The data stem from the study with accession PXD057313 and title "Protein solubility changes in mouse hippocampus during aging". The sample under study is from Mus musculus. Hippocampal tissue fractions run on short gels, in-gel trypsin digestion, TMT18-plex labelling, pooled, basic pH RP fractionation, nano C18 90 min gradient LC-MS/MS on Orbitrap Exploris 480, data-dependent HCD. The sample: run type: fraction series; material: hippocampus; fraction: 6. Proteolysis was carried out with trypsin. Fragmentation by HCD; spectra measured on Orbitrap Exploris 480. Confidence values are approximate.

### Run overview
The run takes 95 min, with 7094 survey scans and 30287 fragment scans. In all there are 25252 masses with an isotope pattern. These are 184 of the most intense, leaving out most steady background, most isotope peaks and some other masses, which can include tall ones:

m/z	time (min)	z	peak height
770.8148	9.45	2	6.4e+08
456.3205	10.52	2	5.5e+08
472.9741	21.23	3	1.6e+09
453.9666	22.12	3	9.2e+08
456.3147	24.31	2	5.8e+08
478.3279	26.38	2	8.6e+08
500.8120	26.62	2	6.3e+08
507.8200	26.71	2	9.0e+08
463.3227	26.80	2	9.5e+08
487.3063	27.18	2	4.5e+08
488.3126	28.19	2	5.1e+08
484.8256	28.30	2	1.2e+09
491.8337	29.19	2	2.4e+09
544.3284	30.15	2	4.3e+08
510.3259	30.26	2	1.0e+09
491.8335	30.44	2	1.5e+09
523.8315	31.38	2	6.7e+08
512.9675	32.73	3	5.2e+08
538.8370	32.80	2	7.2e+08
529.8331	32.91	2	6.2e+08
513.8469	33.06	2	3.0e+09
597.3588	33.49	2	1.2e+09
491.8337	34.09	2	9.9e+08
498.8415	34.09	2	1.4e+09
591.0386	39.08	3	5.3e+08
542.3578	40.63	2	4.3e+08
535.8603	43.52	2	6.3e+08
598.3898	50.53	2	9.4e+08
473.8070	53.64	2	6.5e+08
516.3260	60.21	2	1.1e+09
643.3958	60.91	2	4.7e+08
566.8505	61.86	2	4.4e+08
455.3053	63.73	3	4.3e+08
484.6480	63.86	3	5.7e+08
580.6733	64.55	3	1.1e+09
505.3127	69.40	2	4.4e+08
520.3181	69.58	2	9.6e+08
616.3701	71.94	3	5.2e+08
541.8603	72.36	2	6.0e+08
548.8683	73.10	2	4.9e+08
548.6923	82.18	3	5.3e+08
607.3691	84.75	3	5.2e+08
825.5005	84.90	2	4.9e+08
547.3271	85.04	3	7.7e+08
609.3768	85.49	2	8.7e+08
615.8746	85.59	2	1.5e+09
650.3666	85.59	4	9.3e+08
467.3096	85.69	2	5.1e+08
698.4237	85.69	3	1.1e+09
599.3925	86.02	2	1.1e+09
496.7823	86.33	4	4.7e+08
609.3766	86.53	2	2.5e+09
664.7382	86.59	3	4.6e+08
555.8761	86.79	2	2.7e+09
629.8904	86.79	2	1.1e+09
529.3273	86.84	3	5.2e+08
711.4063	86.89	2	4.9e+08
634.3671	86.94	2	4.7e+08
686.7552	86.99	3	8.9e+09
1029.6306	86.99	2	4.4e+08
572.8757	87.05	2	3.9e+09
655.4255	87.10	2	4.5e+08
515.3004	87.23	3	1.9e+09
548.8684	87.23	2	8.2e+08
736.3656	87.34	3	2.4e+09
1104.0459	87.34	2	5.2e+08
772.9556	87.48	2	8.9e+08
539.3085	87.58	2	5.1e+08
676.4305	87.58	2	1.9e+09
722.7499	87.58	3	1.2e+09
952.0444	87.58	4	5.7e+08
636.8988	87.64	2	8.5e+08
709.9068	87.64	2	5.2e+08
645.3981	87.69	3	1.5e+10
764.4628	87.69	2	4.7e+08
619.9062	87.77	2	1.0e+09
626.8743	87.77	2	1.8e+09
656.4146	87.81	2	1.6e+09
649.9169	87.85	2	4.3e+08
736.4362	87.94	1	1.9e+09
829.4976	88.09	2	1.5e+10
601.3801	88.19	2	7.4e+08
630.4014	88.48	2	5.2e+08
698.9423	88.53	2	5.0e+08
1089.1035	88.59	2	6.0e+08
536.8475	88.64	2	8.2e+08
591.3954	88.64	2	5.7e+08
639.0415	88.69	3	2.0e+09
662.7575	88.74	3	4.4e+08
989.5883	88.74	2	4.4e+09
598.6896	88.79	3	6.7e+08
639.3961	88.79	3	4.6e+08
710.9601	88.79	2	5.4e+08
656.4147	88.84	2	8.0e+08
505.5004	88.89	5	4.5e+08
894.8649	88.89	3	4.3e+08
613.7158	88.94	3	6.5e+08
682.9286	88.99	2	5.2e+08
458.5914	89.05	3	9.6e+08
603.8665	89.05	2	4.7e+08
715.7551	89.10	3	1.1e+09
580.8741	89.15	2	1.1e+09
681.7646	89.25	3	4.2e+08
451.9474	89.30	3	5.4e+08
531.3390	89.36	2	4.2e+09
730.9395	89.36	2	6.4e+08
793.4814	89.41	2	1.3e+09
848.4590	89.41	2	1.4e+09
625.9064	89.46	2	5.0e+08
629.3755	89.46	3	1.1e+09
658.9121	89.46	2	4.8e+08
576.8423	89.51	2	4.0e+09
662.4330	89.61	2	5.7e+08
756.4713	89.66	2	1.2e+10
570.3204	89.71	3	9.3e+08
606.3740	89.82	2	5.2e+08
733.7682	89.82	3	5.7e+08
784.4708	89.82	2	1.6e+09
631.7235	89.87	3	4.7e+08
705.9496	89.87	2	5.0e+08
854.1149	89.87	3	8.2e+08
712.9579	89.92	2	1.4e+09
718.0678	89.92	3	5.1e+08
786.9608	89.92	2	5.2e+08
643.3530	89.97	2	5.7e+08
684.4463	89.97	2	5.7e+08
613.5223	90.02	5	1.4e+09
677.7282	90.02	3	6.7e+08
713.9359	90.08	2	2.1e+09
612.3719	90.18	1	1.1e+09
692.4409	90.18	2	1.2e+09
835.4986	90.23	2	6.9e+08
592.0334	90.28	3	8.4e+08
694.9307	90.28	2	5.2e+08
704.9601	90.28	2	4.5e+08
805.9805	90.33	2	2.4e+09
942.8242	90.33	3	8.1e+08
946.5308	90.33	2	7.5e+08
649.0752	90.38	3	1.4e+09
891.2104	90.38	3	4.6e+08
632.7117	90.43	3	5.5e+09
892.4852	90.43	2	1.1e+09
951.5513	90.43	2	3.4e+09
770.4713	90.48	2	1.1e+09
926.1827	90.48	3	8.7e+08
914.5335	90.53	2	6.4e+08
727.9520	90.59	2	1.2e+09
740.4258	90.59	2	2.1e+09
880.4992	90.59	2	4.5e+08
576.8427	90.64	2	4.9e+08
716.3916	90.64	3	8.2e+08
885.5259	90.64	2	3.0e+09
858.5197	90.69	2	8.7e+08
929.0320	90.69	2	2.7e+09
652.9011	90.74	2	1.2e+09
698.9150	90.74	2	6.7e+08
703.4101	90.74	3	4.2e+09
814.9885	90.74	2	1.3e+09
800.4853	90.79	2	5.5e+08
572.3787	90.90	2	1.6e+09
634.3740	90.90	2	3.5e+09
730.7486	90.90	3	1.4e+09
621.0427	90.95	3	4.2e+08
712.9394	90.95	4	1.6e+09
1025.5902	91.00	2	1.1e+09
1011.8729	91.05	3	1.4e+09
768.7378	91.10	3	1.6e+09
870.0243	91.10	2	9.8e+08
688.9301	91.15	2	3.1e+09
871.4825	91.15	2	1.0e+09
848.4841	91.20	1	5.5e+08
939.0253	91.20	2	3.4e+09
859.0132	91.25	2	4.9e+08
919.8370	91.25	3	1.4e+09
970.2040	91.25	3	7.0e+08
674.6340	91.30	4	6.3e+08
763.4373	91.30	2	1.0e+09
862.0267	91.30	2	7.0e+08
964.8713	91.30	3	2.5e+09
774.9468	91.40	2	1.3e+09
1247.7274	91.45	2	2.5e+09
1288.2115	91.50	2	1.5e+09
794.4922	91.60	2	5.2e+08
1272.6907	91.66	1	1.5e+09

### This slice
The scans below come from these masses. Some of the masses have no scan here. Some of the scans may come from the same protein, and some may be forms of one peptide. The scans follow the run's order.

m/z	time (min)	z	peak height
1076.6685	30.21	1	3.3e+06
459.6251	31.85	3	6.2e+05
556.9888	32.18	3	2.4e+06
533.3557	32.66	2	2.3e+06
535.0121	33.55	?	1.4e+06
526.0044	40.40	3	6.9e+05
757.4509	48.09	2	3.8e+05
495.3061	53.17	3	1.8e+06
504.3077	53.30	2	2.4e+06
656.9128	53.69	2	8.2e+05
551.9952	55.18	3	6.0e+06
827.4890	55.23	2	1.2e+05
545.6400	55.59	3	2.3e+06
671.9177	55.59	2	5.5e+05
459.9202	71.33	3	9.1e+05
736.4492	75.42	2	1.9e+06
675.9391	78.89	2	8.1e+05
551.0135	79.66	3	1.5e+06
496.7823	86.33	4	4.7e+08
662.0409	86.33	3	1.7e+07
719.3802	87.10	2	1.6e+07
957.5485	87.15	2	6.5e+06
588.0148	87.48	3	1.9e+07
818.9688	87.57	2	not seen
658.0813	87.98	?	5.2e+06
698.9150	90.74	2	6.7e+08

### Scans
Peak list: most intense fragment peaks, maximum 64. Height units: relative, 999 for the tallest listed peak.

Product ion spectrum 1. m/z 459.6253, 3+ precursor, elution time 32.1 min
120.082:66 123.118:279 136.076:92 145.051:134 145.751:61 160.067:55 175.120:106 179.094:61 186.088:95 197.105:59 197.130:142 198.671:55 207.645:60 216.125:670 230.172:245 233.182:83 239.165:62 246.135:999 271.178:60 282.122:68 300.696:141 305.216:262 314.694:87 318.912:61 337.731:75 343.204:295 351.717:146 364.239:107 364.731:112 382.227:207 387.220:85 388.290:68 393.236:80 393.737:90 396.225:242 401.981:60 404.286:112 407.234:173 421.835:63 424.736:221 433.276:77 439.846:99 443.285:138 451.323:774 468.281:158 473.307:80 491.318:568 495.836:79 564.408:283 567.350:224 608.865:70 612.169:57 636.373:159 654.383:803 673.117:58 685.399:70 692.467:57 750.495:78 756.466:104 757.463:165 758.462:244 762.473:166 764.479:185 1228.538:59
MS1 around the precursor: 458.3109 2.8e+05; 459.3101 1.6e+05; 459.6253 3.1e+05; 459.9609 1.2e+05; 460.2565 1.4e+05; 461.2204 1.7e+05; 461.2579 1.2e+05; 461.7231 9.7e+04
Call: (tmtpro)-VSHGQIK(tmtpro) [0.98]
Protein: Neurofibromin (Nf1, Q04690)
Ion assignments: 282.122 -> internal SHG; 305.216 -> whole tag; 314.694 -> b3++; 343.204 -> b4++; 404.286 -> b1; 407.234 -> b5++; 451.323 -> y1; 473.307 -> b2-H2O; 491.318 -> b2; 564.408 -> y2; 685.399 -> b4; 692.467 -> y3

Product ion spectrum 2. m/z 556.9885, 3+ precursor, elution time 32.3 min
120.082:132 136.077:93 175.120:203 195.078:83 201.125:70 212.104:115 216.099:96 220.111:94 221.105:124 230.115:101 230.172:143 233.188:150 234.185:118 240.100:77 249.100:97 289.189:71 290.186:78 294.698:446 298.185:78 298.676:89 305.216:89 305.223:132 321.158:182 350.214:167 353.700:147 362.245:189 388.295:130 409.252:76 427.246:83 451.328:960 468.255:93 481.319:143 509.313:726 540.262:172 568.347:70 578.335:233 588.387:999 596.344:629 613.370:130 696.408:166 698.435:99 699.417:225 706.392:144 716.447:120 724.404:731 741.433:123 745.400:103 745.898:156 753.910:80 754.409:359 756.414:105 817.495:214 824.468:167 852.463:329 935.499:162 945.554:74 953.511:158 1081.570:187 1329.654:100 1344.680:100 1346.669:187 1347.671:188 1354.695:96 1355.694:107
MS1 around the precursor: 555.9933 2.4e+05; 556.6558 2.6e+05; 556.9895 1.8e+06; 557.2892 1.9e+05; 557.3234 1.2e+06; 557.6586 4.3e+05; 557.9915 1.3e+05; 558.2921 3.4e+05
Call: (tmtpro)-GFSQQTQHK(tmtpro) [0.99]
Protein: Svs2 protein (Semg1, Q3B802)
Ion assignments: 120.082 -> imm F; 212.104 -> internal QT-H2O; 216.099 -> internal SQ; 230.115 -> internal QT; 294.698 -> y2++; 305.216 -> whole tag; 350.214 -> y3-NH3++; 362.245 -> b1; 409.252 -> y4++; 451.328 -> y1; 481.319 -> a2; 509.313 -> b2; 568.347 -> a3; 578.335 -> b3-H2O; 588.387 -> y2; 596.344 -> b3; 696.408 -> a4; 698.435 -> y3-H2O; 699.417 -> y3-NH3; 706.392 -> b4-H2O; 716.447 -> y3; 724.404 -> b4; 817.495 -> y4; 824.468 -> a5; 852.463 -> b5; 935.499 -> b6-H2O; 945.554 -> y5; 953.511 -> b6; 1081.570 -> b7

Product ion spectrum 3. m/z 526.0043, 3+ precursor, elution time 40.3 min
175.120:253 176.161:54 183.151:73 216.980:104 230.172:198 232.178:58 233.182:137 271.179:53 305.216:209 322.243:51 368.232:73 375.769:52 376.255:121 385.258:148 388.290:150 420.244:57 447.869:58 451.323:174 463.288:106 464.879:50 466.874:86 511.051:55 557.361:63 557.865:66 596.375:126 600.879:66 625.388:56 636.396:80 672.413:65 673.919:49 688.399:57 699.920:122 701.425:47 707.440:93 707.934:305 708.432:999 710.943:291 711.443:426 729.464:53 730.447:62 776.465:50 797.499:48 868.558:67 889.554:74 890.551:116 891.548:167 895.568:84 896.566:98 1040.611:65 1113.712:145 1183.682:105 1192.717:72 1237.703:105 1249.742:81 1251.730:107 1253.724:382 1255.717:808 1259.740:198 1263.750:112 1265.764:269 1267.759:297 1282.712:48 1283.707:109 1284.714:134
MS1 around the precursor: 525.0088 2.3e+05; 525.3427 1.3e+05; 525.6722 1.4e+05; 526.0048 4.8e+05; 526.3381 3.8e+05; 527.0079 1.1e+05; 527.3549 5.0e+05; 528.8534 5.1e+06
Call: (tmtpro)-ASPQAK(tmtpro)PLR [0.90]
Protein: Protein bassoon (Bsn, O88737)
Ion assignments: 175.120 -> y1; 271.179 -> y2-NH3; 305.216 -> whole tag; 368.232 -> y3-NH3; 376.255 -> b1; 385.258 -> y3; 463.288 -> b2; 557.361 -> y7++; 557.865 -> y7++ M+1; 596.375 -> b6++; 600.879 -> y8++; 688.399 -> b4; 1113.712 -> y7

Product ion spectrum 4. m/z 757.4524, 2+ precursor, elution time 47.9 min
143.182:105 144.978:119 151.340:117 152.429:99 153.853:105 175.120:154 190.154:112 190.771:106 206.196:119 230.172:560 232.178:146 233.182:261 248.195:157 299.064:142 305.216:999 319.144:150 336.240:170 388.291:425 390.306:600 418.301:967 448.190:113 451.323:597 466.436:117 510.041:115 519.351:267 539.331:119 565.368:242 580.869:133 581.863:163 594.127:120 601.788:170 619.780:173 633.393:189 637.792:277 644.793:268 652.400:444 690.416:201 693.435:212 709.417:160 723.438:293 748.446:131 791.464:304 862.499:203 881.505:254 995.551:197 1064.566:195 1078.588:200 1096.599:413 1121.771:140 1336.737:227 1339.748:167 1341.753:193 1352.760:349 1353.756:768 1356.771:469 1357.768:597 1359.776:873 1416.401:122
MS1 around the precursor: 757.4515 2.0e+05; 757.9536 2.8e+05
Call: (tmtpro)-ITNGTASNK(tmtpro) [0.99]
Protein: BTB domain containing 8 (Btbd8, Q3TEG0)
Ion assignments: 305.216 -> whole tag; 390.306 -> a1; 418.301 -> b1; 451.323 -> y1; 519.351 -> b2; 565.368 -> y2; 633.393 -> b3; 652.400 -> y3; 690.416 -> b4; 723.438 -> y4; 748.446 -> precursor-H2O++; 791.464 -> b5; 862.499 -> b6; 881.505 -> y6; 995.551 -> y7; 1078.588 -> y8-H2O; 1096.599 -> y8

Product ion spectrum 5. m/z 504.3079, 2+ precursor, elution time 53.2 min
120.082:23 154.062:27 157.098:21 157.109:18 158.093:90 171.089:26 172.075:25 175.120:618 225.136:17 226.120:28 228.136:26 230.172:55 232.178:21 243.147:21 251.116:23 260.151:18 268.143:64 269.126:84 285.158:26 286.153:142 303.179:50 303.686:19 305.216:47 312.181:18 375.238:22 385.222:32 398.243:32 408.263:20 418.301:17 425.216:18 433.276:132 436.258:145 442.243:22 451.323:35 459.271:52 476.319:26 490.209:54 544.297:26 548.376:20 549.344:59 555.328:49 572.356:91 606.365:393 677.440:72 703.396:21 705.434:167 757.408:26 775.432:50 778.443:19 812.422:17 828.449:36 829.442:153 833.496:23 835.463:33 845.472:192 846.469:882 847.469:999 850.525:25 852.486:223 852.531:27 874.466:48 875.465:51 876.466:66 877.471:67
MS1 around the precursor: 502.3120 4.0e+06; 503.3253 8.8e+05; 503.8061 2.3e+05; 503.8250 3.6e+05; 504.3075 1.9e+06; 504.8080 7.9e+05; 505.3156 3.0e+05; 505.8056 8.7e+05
Call: (tmtpro)-MLGVGAR [0.60]; else (tmtpro)-MLVGGAR [0.15]
The order of two neighbouring residues is in doubt.
Ion assignments (best match): 157.109 -> y1-H2O; 158.093 -> y1-NH3; 175.120 -> y1; 228.136 -> internal VGA; 285.158 -> internal GVGA; 286.153 -> y3-NH3; 303.179 -> y3; 305.216 -> whole tag; 385.222 -> y4-NH3; 408.263 -> a1; 436.258 -> b1; 442.243 -> y5-NH3; 459.271 -> y5; 549.344 -> b2; 555.328 -> y6-NH3; 572.356 -> y6; 606.365 -> b3; 677.440 -> a4; 705.434 -> b4; 833.496 -> b6

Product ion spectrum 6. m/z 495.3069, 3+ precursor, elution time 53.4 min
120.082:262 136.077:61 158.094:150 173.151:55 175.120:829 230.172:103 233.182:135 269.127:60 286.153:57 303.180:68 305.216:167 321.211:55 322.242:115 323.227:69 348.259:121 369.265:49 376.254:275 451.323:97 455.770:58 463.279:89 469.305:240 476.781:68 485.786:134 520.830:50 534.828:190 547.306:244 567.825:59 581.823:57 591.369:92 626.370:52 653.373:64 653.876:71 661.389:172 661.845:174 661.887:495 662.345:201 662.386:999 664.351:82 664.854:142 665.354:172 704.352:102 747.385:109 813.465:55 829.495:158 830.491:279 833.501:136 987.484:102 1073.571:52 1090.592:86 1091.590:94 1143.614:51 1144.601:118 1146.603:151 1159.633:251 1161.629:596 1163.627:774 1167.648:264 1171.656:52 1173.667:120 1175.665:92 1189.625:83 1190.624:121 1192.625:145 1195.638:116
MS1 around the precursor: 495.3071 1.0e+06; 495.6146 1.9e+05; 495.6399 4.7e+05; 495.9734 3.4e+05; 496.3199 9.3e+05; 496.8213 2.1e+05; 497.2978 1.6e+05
Call: (tmtpro)-K(tmtpro)AEMLQR [0.98]
Protein: Protein bassoon (Bsn, O88737)
Ion assignments: 158.094 -> y1-NH3; 175.120 -> y1; 286.153 -> y2-NH3; 303.180 -> y2; 305.216 -> whole tag; 369.265 -> b1++; 469.305 -> b3++; 534.828 -> b4++; 547.306 -> y4; 591.369 -> b5++; 747.385 -> y6

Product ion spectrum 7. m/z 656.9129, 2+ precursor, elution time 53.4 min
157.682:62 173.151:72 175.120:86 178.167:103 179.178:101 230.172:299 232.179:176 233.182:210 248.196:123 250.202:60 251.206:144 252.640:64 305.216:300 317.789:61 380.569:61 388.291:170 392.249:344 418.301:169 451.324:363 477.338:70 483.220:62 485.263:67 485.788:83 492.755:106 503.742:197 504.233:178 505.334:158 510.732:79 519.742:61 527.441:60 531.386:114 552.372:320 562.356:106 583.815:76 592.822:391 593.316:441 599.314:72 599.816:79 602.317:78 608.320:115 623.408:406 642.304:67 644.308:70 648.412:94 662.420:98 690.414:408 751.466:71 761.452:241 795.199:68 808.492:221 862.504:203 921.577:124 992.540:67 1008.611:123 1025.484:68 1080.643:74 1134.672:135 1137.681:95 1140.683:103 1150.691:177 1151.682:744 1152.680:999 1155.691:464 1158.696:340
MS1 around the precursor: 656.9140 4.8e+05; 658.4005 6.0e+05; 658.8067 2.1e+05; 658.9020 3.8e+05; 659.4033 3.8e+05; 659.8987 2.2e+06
Call: (tmtpro)-SLGQATK(tmtpro) [0.99]
Protein: Ras association domain-containing protein 8 (Rassf8, Q8CJ96)
Ion assignments: 305.216 -> whole tag; 392.249 -> b1; 451.324 -> y1; 477.338 -> a2; 505.334 -> b2; 552.372 -> y2; 562.356 -> b3; 623.408 -> y3; 662.420 -> a4; 690.414 -> b4; 751.466 -> y4; 761.452 -> b5; 808.492 -> y5; 862.504 -> b6; 921.577 -> y6

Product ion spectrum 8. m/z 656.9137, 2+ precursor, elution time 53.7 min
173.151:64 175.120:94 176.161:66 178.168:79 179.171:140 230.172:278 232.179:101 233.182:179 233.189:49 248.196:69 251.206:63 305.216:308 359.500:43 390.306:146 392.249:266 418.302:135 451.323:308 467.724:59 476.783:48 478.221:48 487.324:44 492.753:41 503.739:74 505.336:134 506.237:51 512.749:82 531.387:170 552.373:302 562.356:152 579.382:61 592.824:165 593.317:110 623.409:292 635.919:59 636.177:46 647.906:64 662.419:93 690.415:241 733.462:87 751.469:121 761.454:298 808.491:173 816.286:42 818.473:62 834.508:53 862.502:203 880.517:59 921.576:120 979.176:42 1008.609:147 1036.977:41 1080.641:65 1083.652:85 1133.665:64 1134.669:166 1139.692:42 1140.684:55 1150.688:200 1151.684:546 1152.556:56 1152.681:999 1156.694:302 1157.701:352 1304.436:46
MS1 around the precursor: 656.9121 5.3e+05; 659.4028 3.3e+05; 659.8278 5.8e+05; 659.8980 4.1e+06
Same precursor as scan 7 and at about the same time. Shared peaks include that scan's b5, b6, y1, y2, y3, y4, y5 and y6.
Call: (tmtpro)-SLGQATK(tmtpro) [0.99]
Protein: Ras association domain-containing protein 8 (Rassf8, Q8CJ96)
Ion assignments: 305.216 -> whole tag; 392.249 -> b1; 451.323 -> y1; 487.324 -> b2-H2O; 505.336 -> b2; 552.373 -> y2; 562.356 -> b3; 623.409 -> y3; 647.906 -> precursor-H2O++; 662.419 -> a4; 690.415 -> b4; 733.462 -> y4-H2O; 751.469 -> y4; 761.454 -> b5; 808.491 -> y5; 834.508 -> a6; 862.502 -> b6; 921.576 -> y6

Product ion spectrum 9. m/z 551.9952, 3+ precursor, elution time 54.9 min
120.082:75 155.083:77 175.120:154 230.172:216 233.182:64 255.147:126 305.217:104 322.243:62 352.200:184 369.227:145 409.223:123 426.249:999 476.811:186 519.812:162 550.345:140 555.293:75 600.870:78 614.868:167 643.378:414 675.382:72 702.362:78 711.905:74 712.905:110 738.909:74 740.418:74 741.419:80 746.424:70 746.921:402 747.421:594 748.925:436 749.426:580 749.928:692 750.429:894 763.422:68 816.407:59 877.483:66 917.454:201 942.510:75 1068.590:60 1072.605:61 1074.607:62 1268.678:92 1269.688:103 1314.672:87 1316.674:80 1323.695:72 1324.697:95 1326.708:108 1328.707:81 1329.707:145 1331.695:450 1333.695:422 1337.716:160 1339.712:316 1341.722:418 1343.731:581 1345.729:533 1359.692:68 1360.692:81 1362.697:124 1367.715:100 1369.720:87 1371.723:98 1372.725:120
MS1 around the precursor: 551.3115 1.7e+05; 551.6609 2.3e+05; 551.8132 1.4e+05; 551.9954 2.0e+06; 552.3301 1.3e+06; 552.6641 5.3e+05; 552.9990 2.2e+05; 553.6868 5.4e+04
Call: (tmtpro)-K(tmtpro)TNFEGPPR [0.99]
Protein: Fibronectin type III and SPRY domain-containing protein 1 (Fsd1, Q7TPM6)
Ion assignments: 120.082 -> imm F; 175.120 -> y1; 255.147 -> y2-NH3; 305.217 -> whole tag; 352.200 -> y3-NH3; 369.227 -> y3; 409.223 -> y4-NH3; 426.249 -> y4; 476.811 -> b3++; 550.345 -> b4++; 555.293 -> y5; 614.868 -> b5++; 643.378 -> b6++; 702.362 -> y6; 816.407 -> y7; 917.454 -> y8

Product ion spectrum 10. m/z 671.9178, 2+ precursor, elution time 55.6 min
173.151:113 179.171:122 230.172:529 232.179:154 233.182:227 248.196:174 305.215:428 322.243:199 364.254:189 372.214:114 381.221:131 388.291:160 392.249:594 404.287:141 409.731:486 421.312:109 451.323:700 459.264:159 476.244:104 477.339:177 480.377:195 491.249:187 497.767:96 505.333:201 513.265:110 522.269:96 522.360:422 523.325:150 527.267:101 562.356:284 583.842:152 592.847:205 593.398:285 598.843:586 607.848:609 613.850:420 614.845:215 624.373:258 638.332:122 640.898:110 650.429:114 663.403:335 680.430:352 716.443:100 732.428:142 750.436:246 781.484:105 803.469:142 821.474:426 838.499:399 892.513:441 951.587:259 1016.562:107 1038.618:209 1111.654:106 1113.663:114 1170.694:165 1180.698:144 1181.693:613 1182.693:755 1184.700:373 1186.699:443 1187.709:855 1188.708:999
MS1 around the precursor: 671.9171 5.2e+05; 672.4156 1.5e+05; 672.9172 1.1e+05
Call: (tmtpro)-SLGTSAAK(tmtpro) [0.99]
Protein: Class E basic helix-loop-helix protein 22 (Bhlhe22, Q8C6A8)
Ion assignments: 305.215 -> whole tag; 364.254 -> a1; 392.249 -> b1; 451.323 -> y1; 477.339 -> a2; 505.333 -> b2; 522.360 -> y2; 562.356 -> b3; 593.398 -> y3; 663.403 -> b4; 680.430 -> y4; 732.428 -> b5-H2O; 750.436 -> b5; 781.484 -> y5; 803.469 -> b6-H2O; 821.474 -> b6; 838.499 -> y6; 892.513 -> b7; 951.587 -> y7

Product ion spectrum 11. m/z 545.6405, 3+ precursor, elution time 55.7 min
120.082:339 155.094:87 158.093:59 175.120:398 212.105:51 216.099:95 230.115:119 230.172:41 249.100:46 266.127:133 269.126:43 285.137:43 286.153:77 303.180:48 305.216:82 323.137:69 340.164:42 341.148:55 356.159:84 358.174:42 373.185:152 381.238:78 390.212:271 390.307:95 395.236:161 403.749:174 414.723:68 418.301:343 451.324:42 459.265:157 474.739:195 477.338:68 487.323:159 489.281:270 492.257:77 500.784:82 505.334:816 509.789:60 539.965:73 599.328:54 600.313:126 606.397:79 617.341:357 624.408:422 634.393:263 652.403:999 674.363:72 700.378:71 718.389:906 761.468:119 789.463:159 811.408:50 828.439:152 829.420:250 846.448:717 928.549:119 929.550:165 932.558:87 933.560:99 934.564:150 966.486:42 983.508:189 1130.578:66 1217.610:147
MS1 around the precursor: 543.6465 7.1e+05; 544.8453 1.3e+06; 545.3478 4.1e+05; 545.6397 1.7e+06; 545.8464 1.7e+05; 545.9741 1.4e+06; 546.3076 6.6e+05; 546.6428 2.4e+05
Call: (tmtpro)-LSFHQTQVSQR [0.99]
Protein: FAST kinase domain-containing protein 4 (Tbrg4, Q91YM4)
Ion assignments: 120.082 -> imm F; 158.093 -> y1-NH3; 175.120 -> y1; 212.105 -> internal QT-H2O; 216.099 -> internal SQ; 230.115 -> internal QT; 266.127 -> internal HQ; 285.137 -> internal FH; 286.153 -> y2-NH3; 303.180 -> y2; 305.216 -> whole tag; 340.164 -> internal QTQ-H2O; 358.174 -> internal QTQ; 373.185 -> y3-NH3; 390.212 -> y3; 390.307 -> a1; 395.236 -> b4++; 414.723 -> y7-H2O++; 418.301 -> b1; 459.265 -> b5++; 477.338 -> a2; 487.323 -> b2-H2O; 489.281 -> y4; 492.257 -> y8++; 500.784 -> b6-H2O++; 505.334 -> b2; 509.789 -> b6++; 539.965 -> precursor-NH3+++; 599.328 -> y5-H2O; 600.313 -> y5-NH3; 617.341 -> y5; 624.408 -> a3; 634.393 -> b3-H2O; 652.403 -> b3; 700.378 -> y6-H2O; 718.389 -> y6; 761.468 -> a4; 789.463 -> b4; 828.439 -> y7-H2O; 829.420 -> y7-NH3; 846.448 -> y7; 966.486 -> y8-NH3; 983.508 -> y8; 1130.578 -> y9; 1217.610 -> y10

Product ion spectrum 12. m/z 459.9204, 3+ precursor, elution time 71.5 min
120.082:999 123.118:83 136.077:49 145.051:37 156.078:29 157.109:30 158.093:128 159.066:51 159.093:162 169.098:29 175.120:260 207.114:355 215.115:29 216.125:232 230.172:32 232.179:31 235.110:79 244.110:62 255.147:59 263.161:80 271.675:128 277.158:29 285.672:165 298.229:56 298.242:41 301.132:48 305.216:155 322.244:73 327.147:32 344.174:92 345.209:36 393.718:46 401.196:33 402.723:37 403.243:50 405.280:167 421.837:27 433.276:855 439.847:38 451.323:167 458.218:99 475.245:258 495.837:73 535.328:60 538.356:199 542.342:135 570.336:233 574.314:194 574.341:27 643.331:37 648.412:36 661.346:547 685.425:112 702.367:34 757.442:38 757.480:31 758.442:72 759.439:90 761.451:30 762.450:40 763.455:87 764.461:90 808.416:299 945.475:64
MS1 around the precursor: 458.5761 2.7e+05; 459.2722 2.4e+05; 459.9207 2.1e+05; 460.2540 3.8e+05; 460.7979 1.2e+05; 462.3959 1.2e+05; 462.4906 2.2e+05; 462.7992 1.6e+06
Call: (tmtpro)-QHFSVGGWR [0.99]
Protein: (E3-independent) E2 ubiquitin-conjugating enzyme UBE2O (Ube2o, Q6ZPJ3)
Ion assignments: 120.082 -> imm F; 157.109 -> y1-H2O; 158.093 -> y1-NH3; 159.093 -> imm W; 175.120 -> y1; 207.114 -> internal FS-CO; 235.110 -> internal FS; 244.110 -> internal GW; 277.158 -> b2-NH3++; 285.672 -> b2++; 301.132 -> internal GGW; 305.216 -> whole tag; 344.174 -> y2-NH3; 393.718 -> b4-H2O++; 401.196 -> y3-NH3; 402.723 -> b4++; 405.280 -> a1; 433.276 -> b1; 458.218 -> y4-NH3; 475.245 -> y4; 542.342 -> a2; 570.336 -> b2; 574.314 -> y5; 643.331 -> y6-H2O; 661.346 -> y6; 808.416 -> y7; 945.475 -> y8

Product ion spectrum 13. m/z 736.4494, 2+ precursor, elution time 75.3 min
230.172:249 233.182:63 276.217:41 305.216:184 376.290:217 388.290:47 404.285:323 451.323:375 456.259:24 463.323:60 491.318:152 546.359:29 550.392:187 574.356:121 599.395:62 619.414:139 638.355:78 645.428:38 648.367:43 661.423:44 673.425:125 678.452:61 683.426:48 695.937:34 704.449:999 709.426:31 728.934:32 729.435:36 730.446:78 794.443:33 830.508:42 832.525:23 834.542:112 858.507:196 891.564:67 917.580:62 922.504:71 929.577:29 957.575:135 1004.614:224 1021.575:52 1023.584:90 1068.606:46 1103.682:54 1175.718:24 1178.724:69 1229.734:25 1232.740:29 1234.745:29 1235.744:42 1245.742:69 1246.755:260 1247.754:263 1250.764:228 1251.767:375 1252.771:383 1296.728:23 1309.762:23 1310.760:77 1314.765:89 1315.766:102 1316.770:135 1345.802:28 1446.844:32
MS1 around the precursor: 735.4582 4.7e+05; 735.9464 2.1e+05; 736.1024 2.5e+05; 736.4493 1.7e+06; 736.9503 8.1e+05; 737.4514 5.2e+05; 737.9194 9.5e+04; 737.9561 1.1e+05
Call: (tmtpro)-VSM(ox)VGQVK(tmtpro) [0.99]
Protein: Protein phosphatase methylesterase 1 (Ppme1, Q8BVQ5)
Ion assignments: 305.216 -> whole tag; 376.290 -> a1; 404.285 -> b1; 451.323 -> y1; 463.323 -> a2; 491.318 -> b2; 550.392 -> y2; 574.356 -> b3-CH4SO; 638.355 -> b3; 661.423 -> y3-NH3; 673.425 -> b4-CH4SO; 678.452 -> y3; 704.449 -> precursor-CH4SO++; 730.446 -> b5-CH4SO; 794.443 -> b5; 834.542 -> y5; 858.507 -> b6-CH4SO; 917.580 -> y6-CH4SO; 922.504 -> b6; 957.575 -> b7-CH4SO; 1004.614 -> y7-CH4SO; 1021.575 -> b7; 1068.606 -> y7

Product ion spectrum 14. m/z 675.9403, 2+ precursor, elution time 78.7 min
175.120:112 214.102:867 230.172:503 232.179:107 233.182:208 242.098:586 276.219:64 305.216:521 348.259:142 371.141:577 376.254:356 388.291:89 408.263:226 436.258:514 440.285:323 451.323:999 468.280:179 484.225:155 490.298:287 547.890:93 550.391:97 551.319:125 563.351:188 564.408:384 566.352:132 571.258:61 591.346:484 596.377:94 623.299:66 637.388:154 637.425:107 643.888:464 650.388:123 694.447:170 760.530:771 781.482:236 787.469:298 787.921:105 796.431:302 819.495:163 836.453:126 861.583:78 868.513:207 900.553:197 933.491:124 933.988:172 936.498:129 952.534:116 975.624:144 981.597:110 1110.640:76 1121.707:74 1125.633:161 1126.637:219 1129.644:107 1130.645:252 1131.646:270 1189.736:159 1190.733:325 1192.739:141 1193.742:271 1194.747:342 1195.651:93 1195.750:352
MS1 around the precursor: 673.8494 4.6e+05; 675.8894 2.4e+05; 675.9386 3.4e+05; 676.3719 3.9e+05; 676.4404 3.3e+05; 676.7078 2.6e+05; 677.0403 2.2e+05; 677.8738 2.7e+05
Call: (tmtpro)-ANTPVLK(tmtpro) [0.95]
Protein: Transducin-like enhancer protein 1 (Tle1, Q62440)
Ion assignments: 305.216 -> whole tag; 348.259 -> a1; 376.254 -> b1; 451.323 -> y1; 490.298 -> b2; 563.351 -> a3; 564.408 -> y2; 591.346 -> b3; 760.530 -> y4; 787.469 -> b5; 861.583 -> y5; 900.553 -> b6; 975.624 -> y6

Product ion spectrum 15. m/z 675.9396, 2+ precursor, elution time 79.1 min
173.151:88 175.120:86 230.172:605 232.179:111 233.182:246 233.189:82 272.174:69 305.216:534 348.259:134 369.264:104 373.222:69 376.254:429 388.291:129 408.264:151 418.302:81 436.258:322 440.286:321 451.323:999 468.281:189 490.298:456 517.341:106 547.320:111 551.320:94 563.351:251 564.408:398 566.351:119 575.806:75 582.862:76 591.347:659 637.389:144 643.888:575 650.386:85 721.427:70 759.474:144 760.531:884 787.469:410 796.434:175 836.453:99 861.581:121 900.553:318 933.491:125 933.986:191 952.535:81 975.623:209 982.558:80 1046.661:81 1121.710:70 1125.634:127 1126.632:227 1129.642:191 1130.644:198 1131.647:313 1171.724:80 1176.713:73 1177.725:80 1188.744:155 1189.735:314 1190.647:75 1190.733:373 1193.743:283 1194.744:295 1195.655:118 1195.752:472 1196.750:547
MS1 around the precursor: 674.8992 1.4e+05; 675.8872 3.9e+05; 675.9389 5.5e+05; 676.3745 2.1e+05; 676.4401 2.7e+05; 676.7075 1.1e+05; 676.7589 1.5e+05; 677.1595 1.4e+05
The same precursor as scan 14 and at about the same time. Shared peaks include scan 14's b3, b5, b6, y1, y2, y4, y5 and y6.
Call: (tmtpro)-ANTPVLK(tmtpro) [0.95]
Protein: Transducin-like enhancer protein 1 (Tle1, Q62440)
Ion assignments: 305.216 -> whole tag; 348.259 -> a1; 376.254 -> b1; 451.323 -> y1; 490.298 -> b2; 563.351 -> a3; 564.408 -> y2; 591.347 -> b3; 759.474 -> a5; 760.531 -> y4; 787.469 -> b5; 861.581 -> y5; 900.553 -> b6; 975.623 -> y6

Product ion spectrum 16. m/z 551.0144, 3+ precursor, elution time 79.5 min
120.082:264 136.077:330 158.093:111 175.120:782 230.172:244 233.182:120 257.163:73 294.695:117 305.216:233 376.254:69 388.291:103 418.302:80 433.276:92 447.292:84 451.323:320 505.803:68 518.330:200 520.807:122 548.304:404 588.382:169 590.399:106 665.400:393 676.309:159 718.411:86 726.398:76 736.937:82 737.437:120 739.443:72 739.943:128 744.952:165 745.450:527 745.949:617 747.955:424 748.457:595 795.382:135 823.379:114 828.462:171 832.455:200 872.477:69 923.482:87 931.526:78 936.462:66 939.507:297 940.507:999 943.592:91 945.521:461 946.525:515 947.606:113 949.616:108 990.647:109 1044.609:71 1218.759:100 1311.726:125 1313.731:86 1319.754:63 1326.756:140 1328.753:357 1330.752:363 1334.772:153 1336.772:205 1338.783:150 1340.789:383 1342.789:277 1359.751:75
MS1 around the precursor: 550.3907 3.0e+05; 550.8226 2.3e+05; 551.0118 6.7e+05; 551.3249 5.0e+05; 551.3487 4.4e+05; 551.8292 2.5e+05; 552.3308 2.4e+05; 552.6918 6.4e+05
Call: (tmtpro)-QDIGNVIK(tmtpro)R [0.99]
Protein: VPS10 domain-containing receptor SorCS3 (Sorcs3, Q8VI51)
Ion assignments: 158.093 -> y1-NH3; 175.120 -> y1; 305.216 -> whole tag; 433.276 -> b1; 548.304 -> b2; 590.399 -> y2-NH3; 718.411 -> b4; 832.455 -> b5; 931.526 -> b6; 990.647 -> y6; 1044.609 -> b7; 1218.759 -> y8

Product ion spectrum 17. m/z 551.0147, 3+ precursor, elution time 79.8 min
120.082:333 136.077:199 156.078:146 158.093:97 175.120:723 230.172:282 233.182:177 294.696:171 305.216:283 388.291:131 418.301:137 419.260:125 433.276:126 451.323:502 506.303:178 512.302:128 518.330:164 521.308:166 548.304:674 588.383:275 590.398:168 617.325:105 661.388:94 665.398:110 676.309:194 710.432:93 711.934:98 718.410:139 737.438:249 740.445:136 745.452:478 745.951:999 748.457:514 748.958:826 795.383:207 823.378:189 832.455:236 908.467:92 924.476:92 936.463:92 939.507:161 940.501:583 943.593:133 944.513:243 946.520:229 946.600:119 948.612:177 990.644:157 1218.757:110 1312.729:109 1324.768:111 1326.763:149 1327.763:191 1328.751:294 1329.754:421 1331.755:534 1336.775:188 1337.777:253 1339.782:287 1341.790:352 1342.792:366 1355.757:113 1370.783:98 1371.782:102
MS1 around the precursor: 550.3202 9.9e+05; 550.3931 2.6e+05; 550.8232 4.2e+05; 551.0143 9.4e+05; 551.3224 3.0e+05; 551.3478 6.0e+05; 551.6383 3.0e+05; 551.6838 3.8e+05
The same precursor as scan 16 and at about the same time. Recurring here: that scan's b1, b2, b4, b5, y1, y6 and y8.
Call: (tmtpro)-QDIGNVIK(tmtpro)R [0.99]
Protein: VPS10 domain-containing receptor SorCS3 (Sorcs3, Q8VI51)
Ion assignments: 158.093 -> y1-NH3; 175.120 -> y1; 305.216 -> whole tag; 433.276 -> b1; 548.304 -> b2; 590.398 -> y2-NH3; 661.388 -> b3; 718.410 -> b4; 832.455 -> b5; 990.644 -> y6; 1218.757 -> y8

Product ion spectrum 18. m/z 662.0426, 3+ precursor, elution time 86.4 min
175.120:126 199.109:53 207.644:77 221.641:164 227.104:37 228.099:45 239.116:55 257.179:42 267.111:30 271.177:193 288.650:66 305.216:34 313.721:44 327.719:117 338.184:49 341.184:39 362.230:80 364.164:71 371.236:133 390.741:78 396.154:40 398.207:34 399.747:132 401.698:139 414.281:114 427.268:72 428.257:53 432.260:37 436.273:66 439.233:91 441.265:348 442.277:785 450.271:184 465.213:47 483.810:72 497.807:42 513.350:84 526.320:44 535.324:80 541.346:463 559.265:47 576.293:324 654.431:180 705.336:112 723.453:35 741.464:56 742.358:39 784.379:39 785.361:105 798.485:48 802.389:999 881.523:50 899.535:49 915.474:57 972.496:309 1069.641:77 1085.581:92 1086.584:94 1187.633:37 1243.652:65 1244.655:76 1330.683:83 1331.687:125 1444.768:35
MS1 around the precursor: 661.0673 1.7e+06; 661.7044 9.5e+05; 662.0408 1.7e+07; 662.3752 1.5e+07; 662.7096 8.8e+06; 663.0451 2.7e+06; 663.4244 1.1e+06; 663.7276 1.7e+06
Call: (tmtpro)-HVLSGTLGIPEHTYR [0.99]
Protein: Thy-1 membrane glycoprotein (Thy1, P01831)
Ion assignments: 175.120 -> y1; 199.109 -> internal PE-CO; 221.641 -> b1++; 227.104 -> internal PE; 239.116 -> internal HT; 267.111 -> internal EH; 271.177 -> b2++; 288.650 -> y4++; 305.216 -> whole tag; 327.719 -> b3++; 338.184 -> y2; 362.230 -> b4-H2O++; 364.164 -> internal PEH; 371.236 -> b4++; 390.741 -> b5-H2O++; 399.747 -> b5++; 401.698 -> y6++; 414.281 -> a1; 439.233 -> y3; 441.265 -> b6-H2O++; 442.277 -> b1; 450.271 -> b6++; 465.213 -> internal PEHT; 497.807 -> b7-H2O++; 513.350 -> a2; 526.320 -> b8-H2O++; 535.324 -> b8++; 541.346 -> b2; 559.265 -> y4-NH3; 576.293 -> y4; 654.431 -> b3; 705.336 -> y5; 723.453 -> b4-H2O; 741.464 -> b4; 784.379 -> y6-H2O; 785.361 -> y6-NH3; 798.485 -> b5; 802.389 -> y6; 881.523 -> b6-H2O; 899.535 -> b6; 915.474 -> y7; 972.496 -> y8; 1069.641 -> b8; 1085.581 -> y9; 1086.584 -> y9 M+1; 1243.652 -> y11; 1244.655 -> y11 M+1; 1330.683 -> y12; 1331.687 -> y12 M+1

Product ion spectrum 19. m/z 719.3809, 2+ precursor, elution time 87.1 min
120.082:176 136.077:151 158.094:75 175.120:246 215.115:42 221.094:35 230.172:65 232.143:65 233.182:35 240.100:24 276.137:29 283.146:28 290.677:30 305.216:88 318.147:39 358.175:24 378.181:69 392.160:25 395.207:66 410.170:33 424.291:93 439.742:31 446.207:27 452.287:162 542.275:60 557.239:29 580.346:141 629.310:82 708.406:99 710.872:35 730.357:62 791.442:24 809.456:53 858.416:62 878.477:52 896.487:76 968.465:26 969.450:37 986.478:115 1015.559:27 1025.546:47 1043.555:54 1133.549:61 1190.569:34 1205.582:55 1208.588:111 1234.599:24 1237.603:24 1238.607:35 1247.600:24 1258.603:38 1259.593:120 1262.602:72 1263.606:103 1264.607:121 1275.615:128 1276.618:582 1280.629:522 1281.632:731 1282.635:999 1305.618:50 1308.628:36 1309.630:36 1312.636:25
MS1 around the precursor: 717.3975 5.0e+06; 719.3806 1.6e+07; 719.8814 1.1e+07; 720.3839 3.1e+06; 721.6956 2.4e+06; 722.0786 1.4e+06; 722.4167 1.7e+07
Call: (tmtpro)-FQQTSFYGR [0.99]
Protein: Sideroflexin-5 (Sfxn5, Q925N0)
Ion assignments: 120.082 -> imm F; 136.077 -> imm Y; 158.094 -> y1-NH3; 175.120 -> y1; 215.115 -> y2-NH3; 232.143 -> y2; 305.216 -> whole tag; 358.175 -> internal QQT; 378.181 -> y3-NH3; 395.207 -> y3; 424.291 -> a1; 452.287 -> b1; 542.275 -> y4; 580.346 -> b2; 629.310 -> y5; 708.406 -> b3; 710.872 -> precursor-NH3++; 730.357 -> y6; 791.442 -> b4-H2O; 809.456 -> b4; 858.416 -> y7; 878.477 -> b5-H2O; 896.487 -> b5; 968.465 -> y8-H2O; 969.450 -> y8-NH3; 986.478 -> y8; 1015.559 -> a6; 1025.546 -> b6-H2O; 1043.555 -> b6

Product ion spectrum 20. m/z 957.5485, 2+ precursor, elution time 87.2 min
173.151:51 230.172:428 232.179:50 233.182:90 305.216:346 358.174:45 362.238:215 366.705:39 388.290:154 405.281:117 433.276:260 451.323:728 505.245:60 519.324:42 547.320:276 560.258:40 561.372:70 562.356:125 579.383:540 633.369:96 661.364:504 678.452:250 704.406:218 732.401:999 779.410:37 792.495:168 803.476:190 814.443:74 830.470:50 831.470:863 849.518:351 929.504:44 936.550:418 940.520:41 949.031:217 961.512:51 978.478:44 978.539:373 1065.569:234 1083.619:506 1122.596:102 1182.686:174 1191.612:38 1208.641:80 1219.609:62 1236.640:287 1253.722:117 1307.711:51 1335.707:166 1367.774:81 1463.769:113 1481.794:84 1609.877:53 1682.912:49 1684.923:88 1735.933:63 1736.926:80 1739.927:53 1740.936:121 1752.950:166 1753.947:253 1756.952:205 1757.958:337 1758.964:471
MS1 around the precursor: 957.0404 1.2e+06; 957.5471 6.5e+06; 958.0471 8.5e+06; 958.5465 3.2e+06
Call: (tmtpro)-GANNAVFSGNVQK(tmtpro) [0.99]
Protein: BTB domain containing 8 (Btbd8, Q3TEG0)
Ion assignments: 305.216 -> whole tag; 358.174 -> internal SGNV; 362.238 -> b1; 405.281 -> a2; 433.276 -> b2; 451.323 -> y1; 519.324 -> a3; 547.320 -> b3; 561.372 -> y2-H2O; 562.356 -> y2-NH3; 579.383 -> y2; 633.369 -> a4; 661.364 -> b4; 678.452 -> y3; 704.406 -> a5; 732.401 -> b5; 792.495 -> y4; 803.476 -> a6; 814.443 -> b6-NH3; 831.470 -> b6; 849.518 -> y5; 936.550 -> y6; 949.031 -> precursor-NH3++; 961.512 -> b7-NH3; 978.539 -> b7; 1065.569 -> b8; 1083.619 -> y7; 1122.596 -> b9; 1182.686 -> y8; 1208.641 -> a10; 1219.609 -> b10-NH3; 1236.640 -> b10; 1253.722 -> y9; 1307.711 -> a11; 1335.707 -> b11; 1367.774 -> y10; 1463.769 -> b12

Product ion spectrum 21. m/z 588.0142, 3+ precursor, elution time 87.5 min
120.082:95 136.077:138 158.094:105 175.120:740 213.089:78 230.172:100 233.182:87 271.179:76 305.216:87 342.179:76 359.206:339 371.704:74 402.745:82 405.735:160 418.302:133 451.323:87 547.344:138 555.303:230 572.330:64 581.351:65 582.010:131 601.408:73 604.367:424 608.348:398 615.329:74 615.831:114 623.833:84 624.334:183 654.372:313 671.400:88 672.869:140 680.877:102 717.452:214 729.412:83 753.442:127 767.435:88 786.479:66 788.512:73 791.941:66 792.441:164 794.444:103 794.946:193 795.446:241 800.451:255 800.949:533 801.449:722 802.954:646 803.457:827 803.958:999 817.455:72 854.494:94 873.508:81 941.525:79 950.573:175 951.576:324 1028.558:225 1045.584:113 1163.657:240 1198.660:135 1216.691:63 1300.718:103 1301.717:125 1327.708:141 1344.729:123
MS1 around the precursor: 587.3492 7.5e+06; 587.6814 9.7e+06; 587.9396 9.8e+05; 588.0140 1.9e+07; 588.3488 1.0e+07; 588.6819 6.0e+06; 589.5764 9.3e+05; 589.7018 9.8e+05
Call: (tmtpro)-IEGLSSTVVGRPSR [0.99]
Protein: BTB domain containing 8 (Btbd8, Q3TEG0)
Ion assignments: 158.094 -> y1-NH3; 175.120 -> y1; 305.216 -> whole tag; 342.179 -> y3-NH3; 359.206 -> y3; 418.302 -> b1; 547.344 -> b2; 555.303 -> y5-NH3; 572.330 -> y5; 582.010 -> precursor-H2O+++; 604.367 -> b3; 608.348 -> y12++; 654.372 -> y6-NH3; 671.400 -> y6; 672.869 -> y13++; 717.452 -> b4; 753.442 -> y7-NH3; 786.479 -> b5-H2O; 854.494 -> y8-NH3; 873.508 -> b6-H2O; 941.525 -> y9-NH3; 1028.558 -> y10-NH3; 1045.584 -> y10; 1198.660 -> y12-NH3; 1327.708 -> y13-NH3; 1344.729 -> y13

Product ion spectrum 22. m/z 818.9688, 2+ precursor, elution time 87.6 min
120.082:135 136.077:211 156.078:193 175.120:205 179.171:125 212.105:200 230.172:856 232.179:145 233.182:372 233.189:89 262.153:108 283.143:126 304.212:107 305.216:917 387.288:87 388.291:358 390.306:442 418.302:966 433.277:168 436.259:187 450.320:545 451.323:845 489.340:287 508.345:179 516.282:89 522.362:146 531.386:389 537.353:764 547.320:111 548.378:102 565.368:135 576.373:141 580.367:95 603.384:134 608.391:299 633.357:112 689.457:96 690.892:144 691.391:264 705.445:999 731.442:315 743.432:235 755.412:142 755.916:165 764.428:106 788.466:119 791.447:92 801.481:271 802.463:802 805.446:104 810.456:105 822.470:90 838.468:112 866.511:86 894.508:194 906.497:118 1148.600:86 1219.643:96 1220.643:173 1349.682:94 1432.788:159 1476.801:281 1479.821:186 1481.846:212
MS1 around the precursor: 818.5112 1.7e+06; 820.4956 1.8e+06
Call: (tmtpro)-LANQYYEK(tmtpro) [0.99]
Protein: Eukaryotic elongation factor 2 kinase (Eef2k, O08796)
Ion assignments: 136.077 -> imm Y; 305.216 -> whole tag; 390.306 -> a1; 418.302 -> b1; 451.323 -> y1; 489.340 -> b2; 580.367 -> y2; 603.384 -> b3; 731.442 -> b4; 743.432 -> y3; 810.456 -> precursor-NH3++; 866.511 -> a5; 894.508 -> b5; 906.497 -> y4; 1148.600 -> y6; 1219.643 -> y7

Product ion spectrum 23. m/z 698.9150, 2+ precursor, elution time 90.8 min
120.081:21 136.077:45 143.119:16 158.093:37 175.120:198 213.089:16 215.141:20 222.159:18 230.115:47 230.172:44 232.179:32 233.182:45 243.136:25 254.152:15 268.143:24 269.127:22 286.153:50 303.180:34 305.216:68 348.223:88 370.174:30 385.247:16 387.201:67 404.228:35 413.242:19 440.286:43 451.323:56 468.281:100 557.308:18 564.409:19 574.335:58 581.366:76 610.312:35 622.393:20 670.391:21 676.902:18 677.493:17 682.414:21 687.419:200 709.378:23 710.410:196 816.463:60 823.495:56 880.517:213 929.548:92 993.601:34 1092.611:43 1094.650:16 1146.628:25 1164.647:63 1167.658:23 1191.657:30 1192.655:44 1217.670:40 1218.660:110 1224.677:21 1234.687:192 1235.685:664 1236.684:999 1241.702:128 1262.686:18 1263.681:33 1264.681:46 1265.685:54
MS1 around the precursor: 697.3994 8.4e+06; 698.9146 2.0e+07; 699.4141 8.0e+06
Call: (tmtpro)-YLELGITQR [0.99]
Protein: Protein bassoon (Bsn, O88737)
Ion assignments: 136.077 -> imm Y; 158.093 -> y1-NH3; 175.120 -> y1; 286.153 -> y2-NH3; 303.180 -> y2; 305.216 -> whole tag; 385.247 -> internal LGIT; 387.201 -> y3-NH3; 404.228 -> y3; 413.242 -> internal LELG; 440.286 -> a1; 468.281 -> b1; 557.308 -> y5-NH3; 574.335 -> y5; 581.366 -> b2; 670.391 -> y6-NH3; 682.414 -> a3; 687.419 -> y6; 710.410 -> b3; 816.463 -> y7; 823.495 -> b4; 880.517 -> b5; 929.548 -> y8; 993.601 -> b6; 1094.650 -> b7

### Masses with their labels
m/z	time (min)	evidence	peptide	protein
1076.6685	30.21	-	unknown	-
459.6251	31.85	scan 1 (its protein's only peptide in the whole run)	(tmtpro)-VSHGQIK(tmtpro)	Nf1 (rests on one peptide)
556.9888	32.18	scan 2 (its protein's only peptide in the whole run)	(tmtpro)-GFSQQTQHK(tmtpro)	Semg1 (rests on one peptide)
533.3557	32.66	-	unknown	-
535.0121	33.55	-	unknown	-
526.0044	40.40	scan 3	(tmtpro)-ASPQAK(tmtpro)PLR	Bsn
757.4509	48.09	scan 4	(tmtpro)-ITNGTASNK(tmtpro)	Btbd8
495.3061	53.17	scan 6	(tmtpro)-K(tmtpro)AEMLQR	Bsn
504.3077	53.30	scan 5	(tmtpro)-MLGVGAR (uncertain)	-
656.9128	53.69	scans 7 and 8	(tmtpro)-SLGQATK(tmtpro)	Rassf8
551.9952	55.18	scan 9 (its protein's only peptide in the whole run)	(tmtpro)-K(tmtpro)TNFEGPPR	Fsd1 (rests on one peptide)
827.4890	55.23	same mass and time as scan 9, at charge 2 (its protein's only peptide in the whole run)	(tmtpro)-K(tmtpro)TNFEGPPR	Fsd1 (rests on one peptide)
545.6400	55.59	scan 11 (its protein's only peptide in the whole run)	(tmtpro)-LSFHQTQVSQR	Tbrg4 (rests on one peptide)
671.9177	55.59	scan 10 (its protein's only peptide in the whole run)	(tmtpro)-SLGTSAAK(tmtpro)	Bhlhe22 (rests on one peptide)
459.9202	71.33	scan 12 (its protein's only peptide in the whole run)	(tmtpro)-QHFSVGGWR	Ube2o (rests on one peptide)
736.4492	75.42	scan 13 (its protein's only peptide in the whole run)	(tmtpro)-VSM(ox)VGQVK(tmtpro)	Ppme1 (rests on one peptide)
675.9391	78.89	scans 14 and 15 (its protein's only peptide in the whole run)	(tmtpro)-ANTPVLK(tmtpro)	Tle1 (rests on one peptide)
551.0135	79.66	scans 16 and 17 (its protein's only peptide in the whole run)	(tmtpro)-QDIGNVIK(tmtpro)R	Sorcs3 (rests on one peptide)
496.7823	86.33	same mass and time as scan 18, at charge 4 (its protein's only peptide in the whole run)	(tmtpro)-HVLSGTLGIPEHTYR	Thy1 (rests on one peptide)
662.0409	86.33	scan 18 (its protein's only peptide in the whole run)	(tmtpro)-HVLSGTLGIPEHTYR	Thy1 (rests on one peptide)
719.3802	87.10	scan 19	(tmtpro)-FQQTSFYGR	Sfxn5
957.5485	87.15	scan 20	(tmtpro)-GANNAVFSGNVQK(tmtpro)	Btbd8
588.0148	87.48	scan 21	(tmtpro)-IEGLSSTVVGRPSR	Btbd8
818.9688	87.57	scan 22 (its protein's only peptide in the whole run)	(tmtpro)-LANQYYEK(tmtpro)	Eef2k (rests on one peptide)
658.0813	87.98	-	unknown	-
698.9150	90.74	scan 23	(tmtpro)-YLELGITQR	Bsn

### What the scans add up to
- Scans 3, 6 and 23: 3 peptides of Protein bassoon (Bsn, O88737). These scans cover residues 599-607, 1204-1210 and 2987-2995 of its 3942 residues.
- Scans 4, 20 and 21: 3 peptides of BTB domain containing 8 (Btbd8, Q3TEG0). These scans cover residues 131-144, 267-275 and 431-443 of its 443 residues.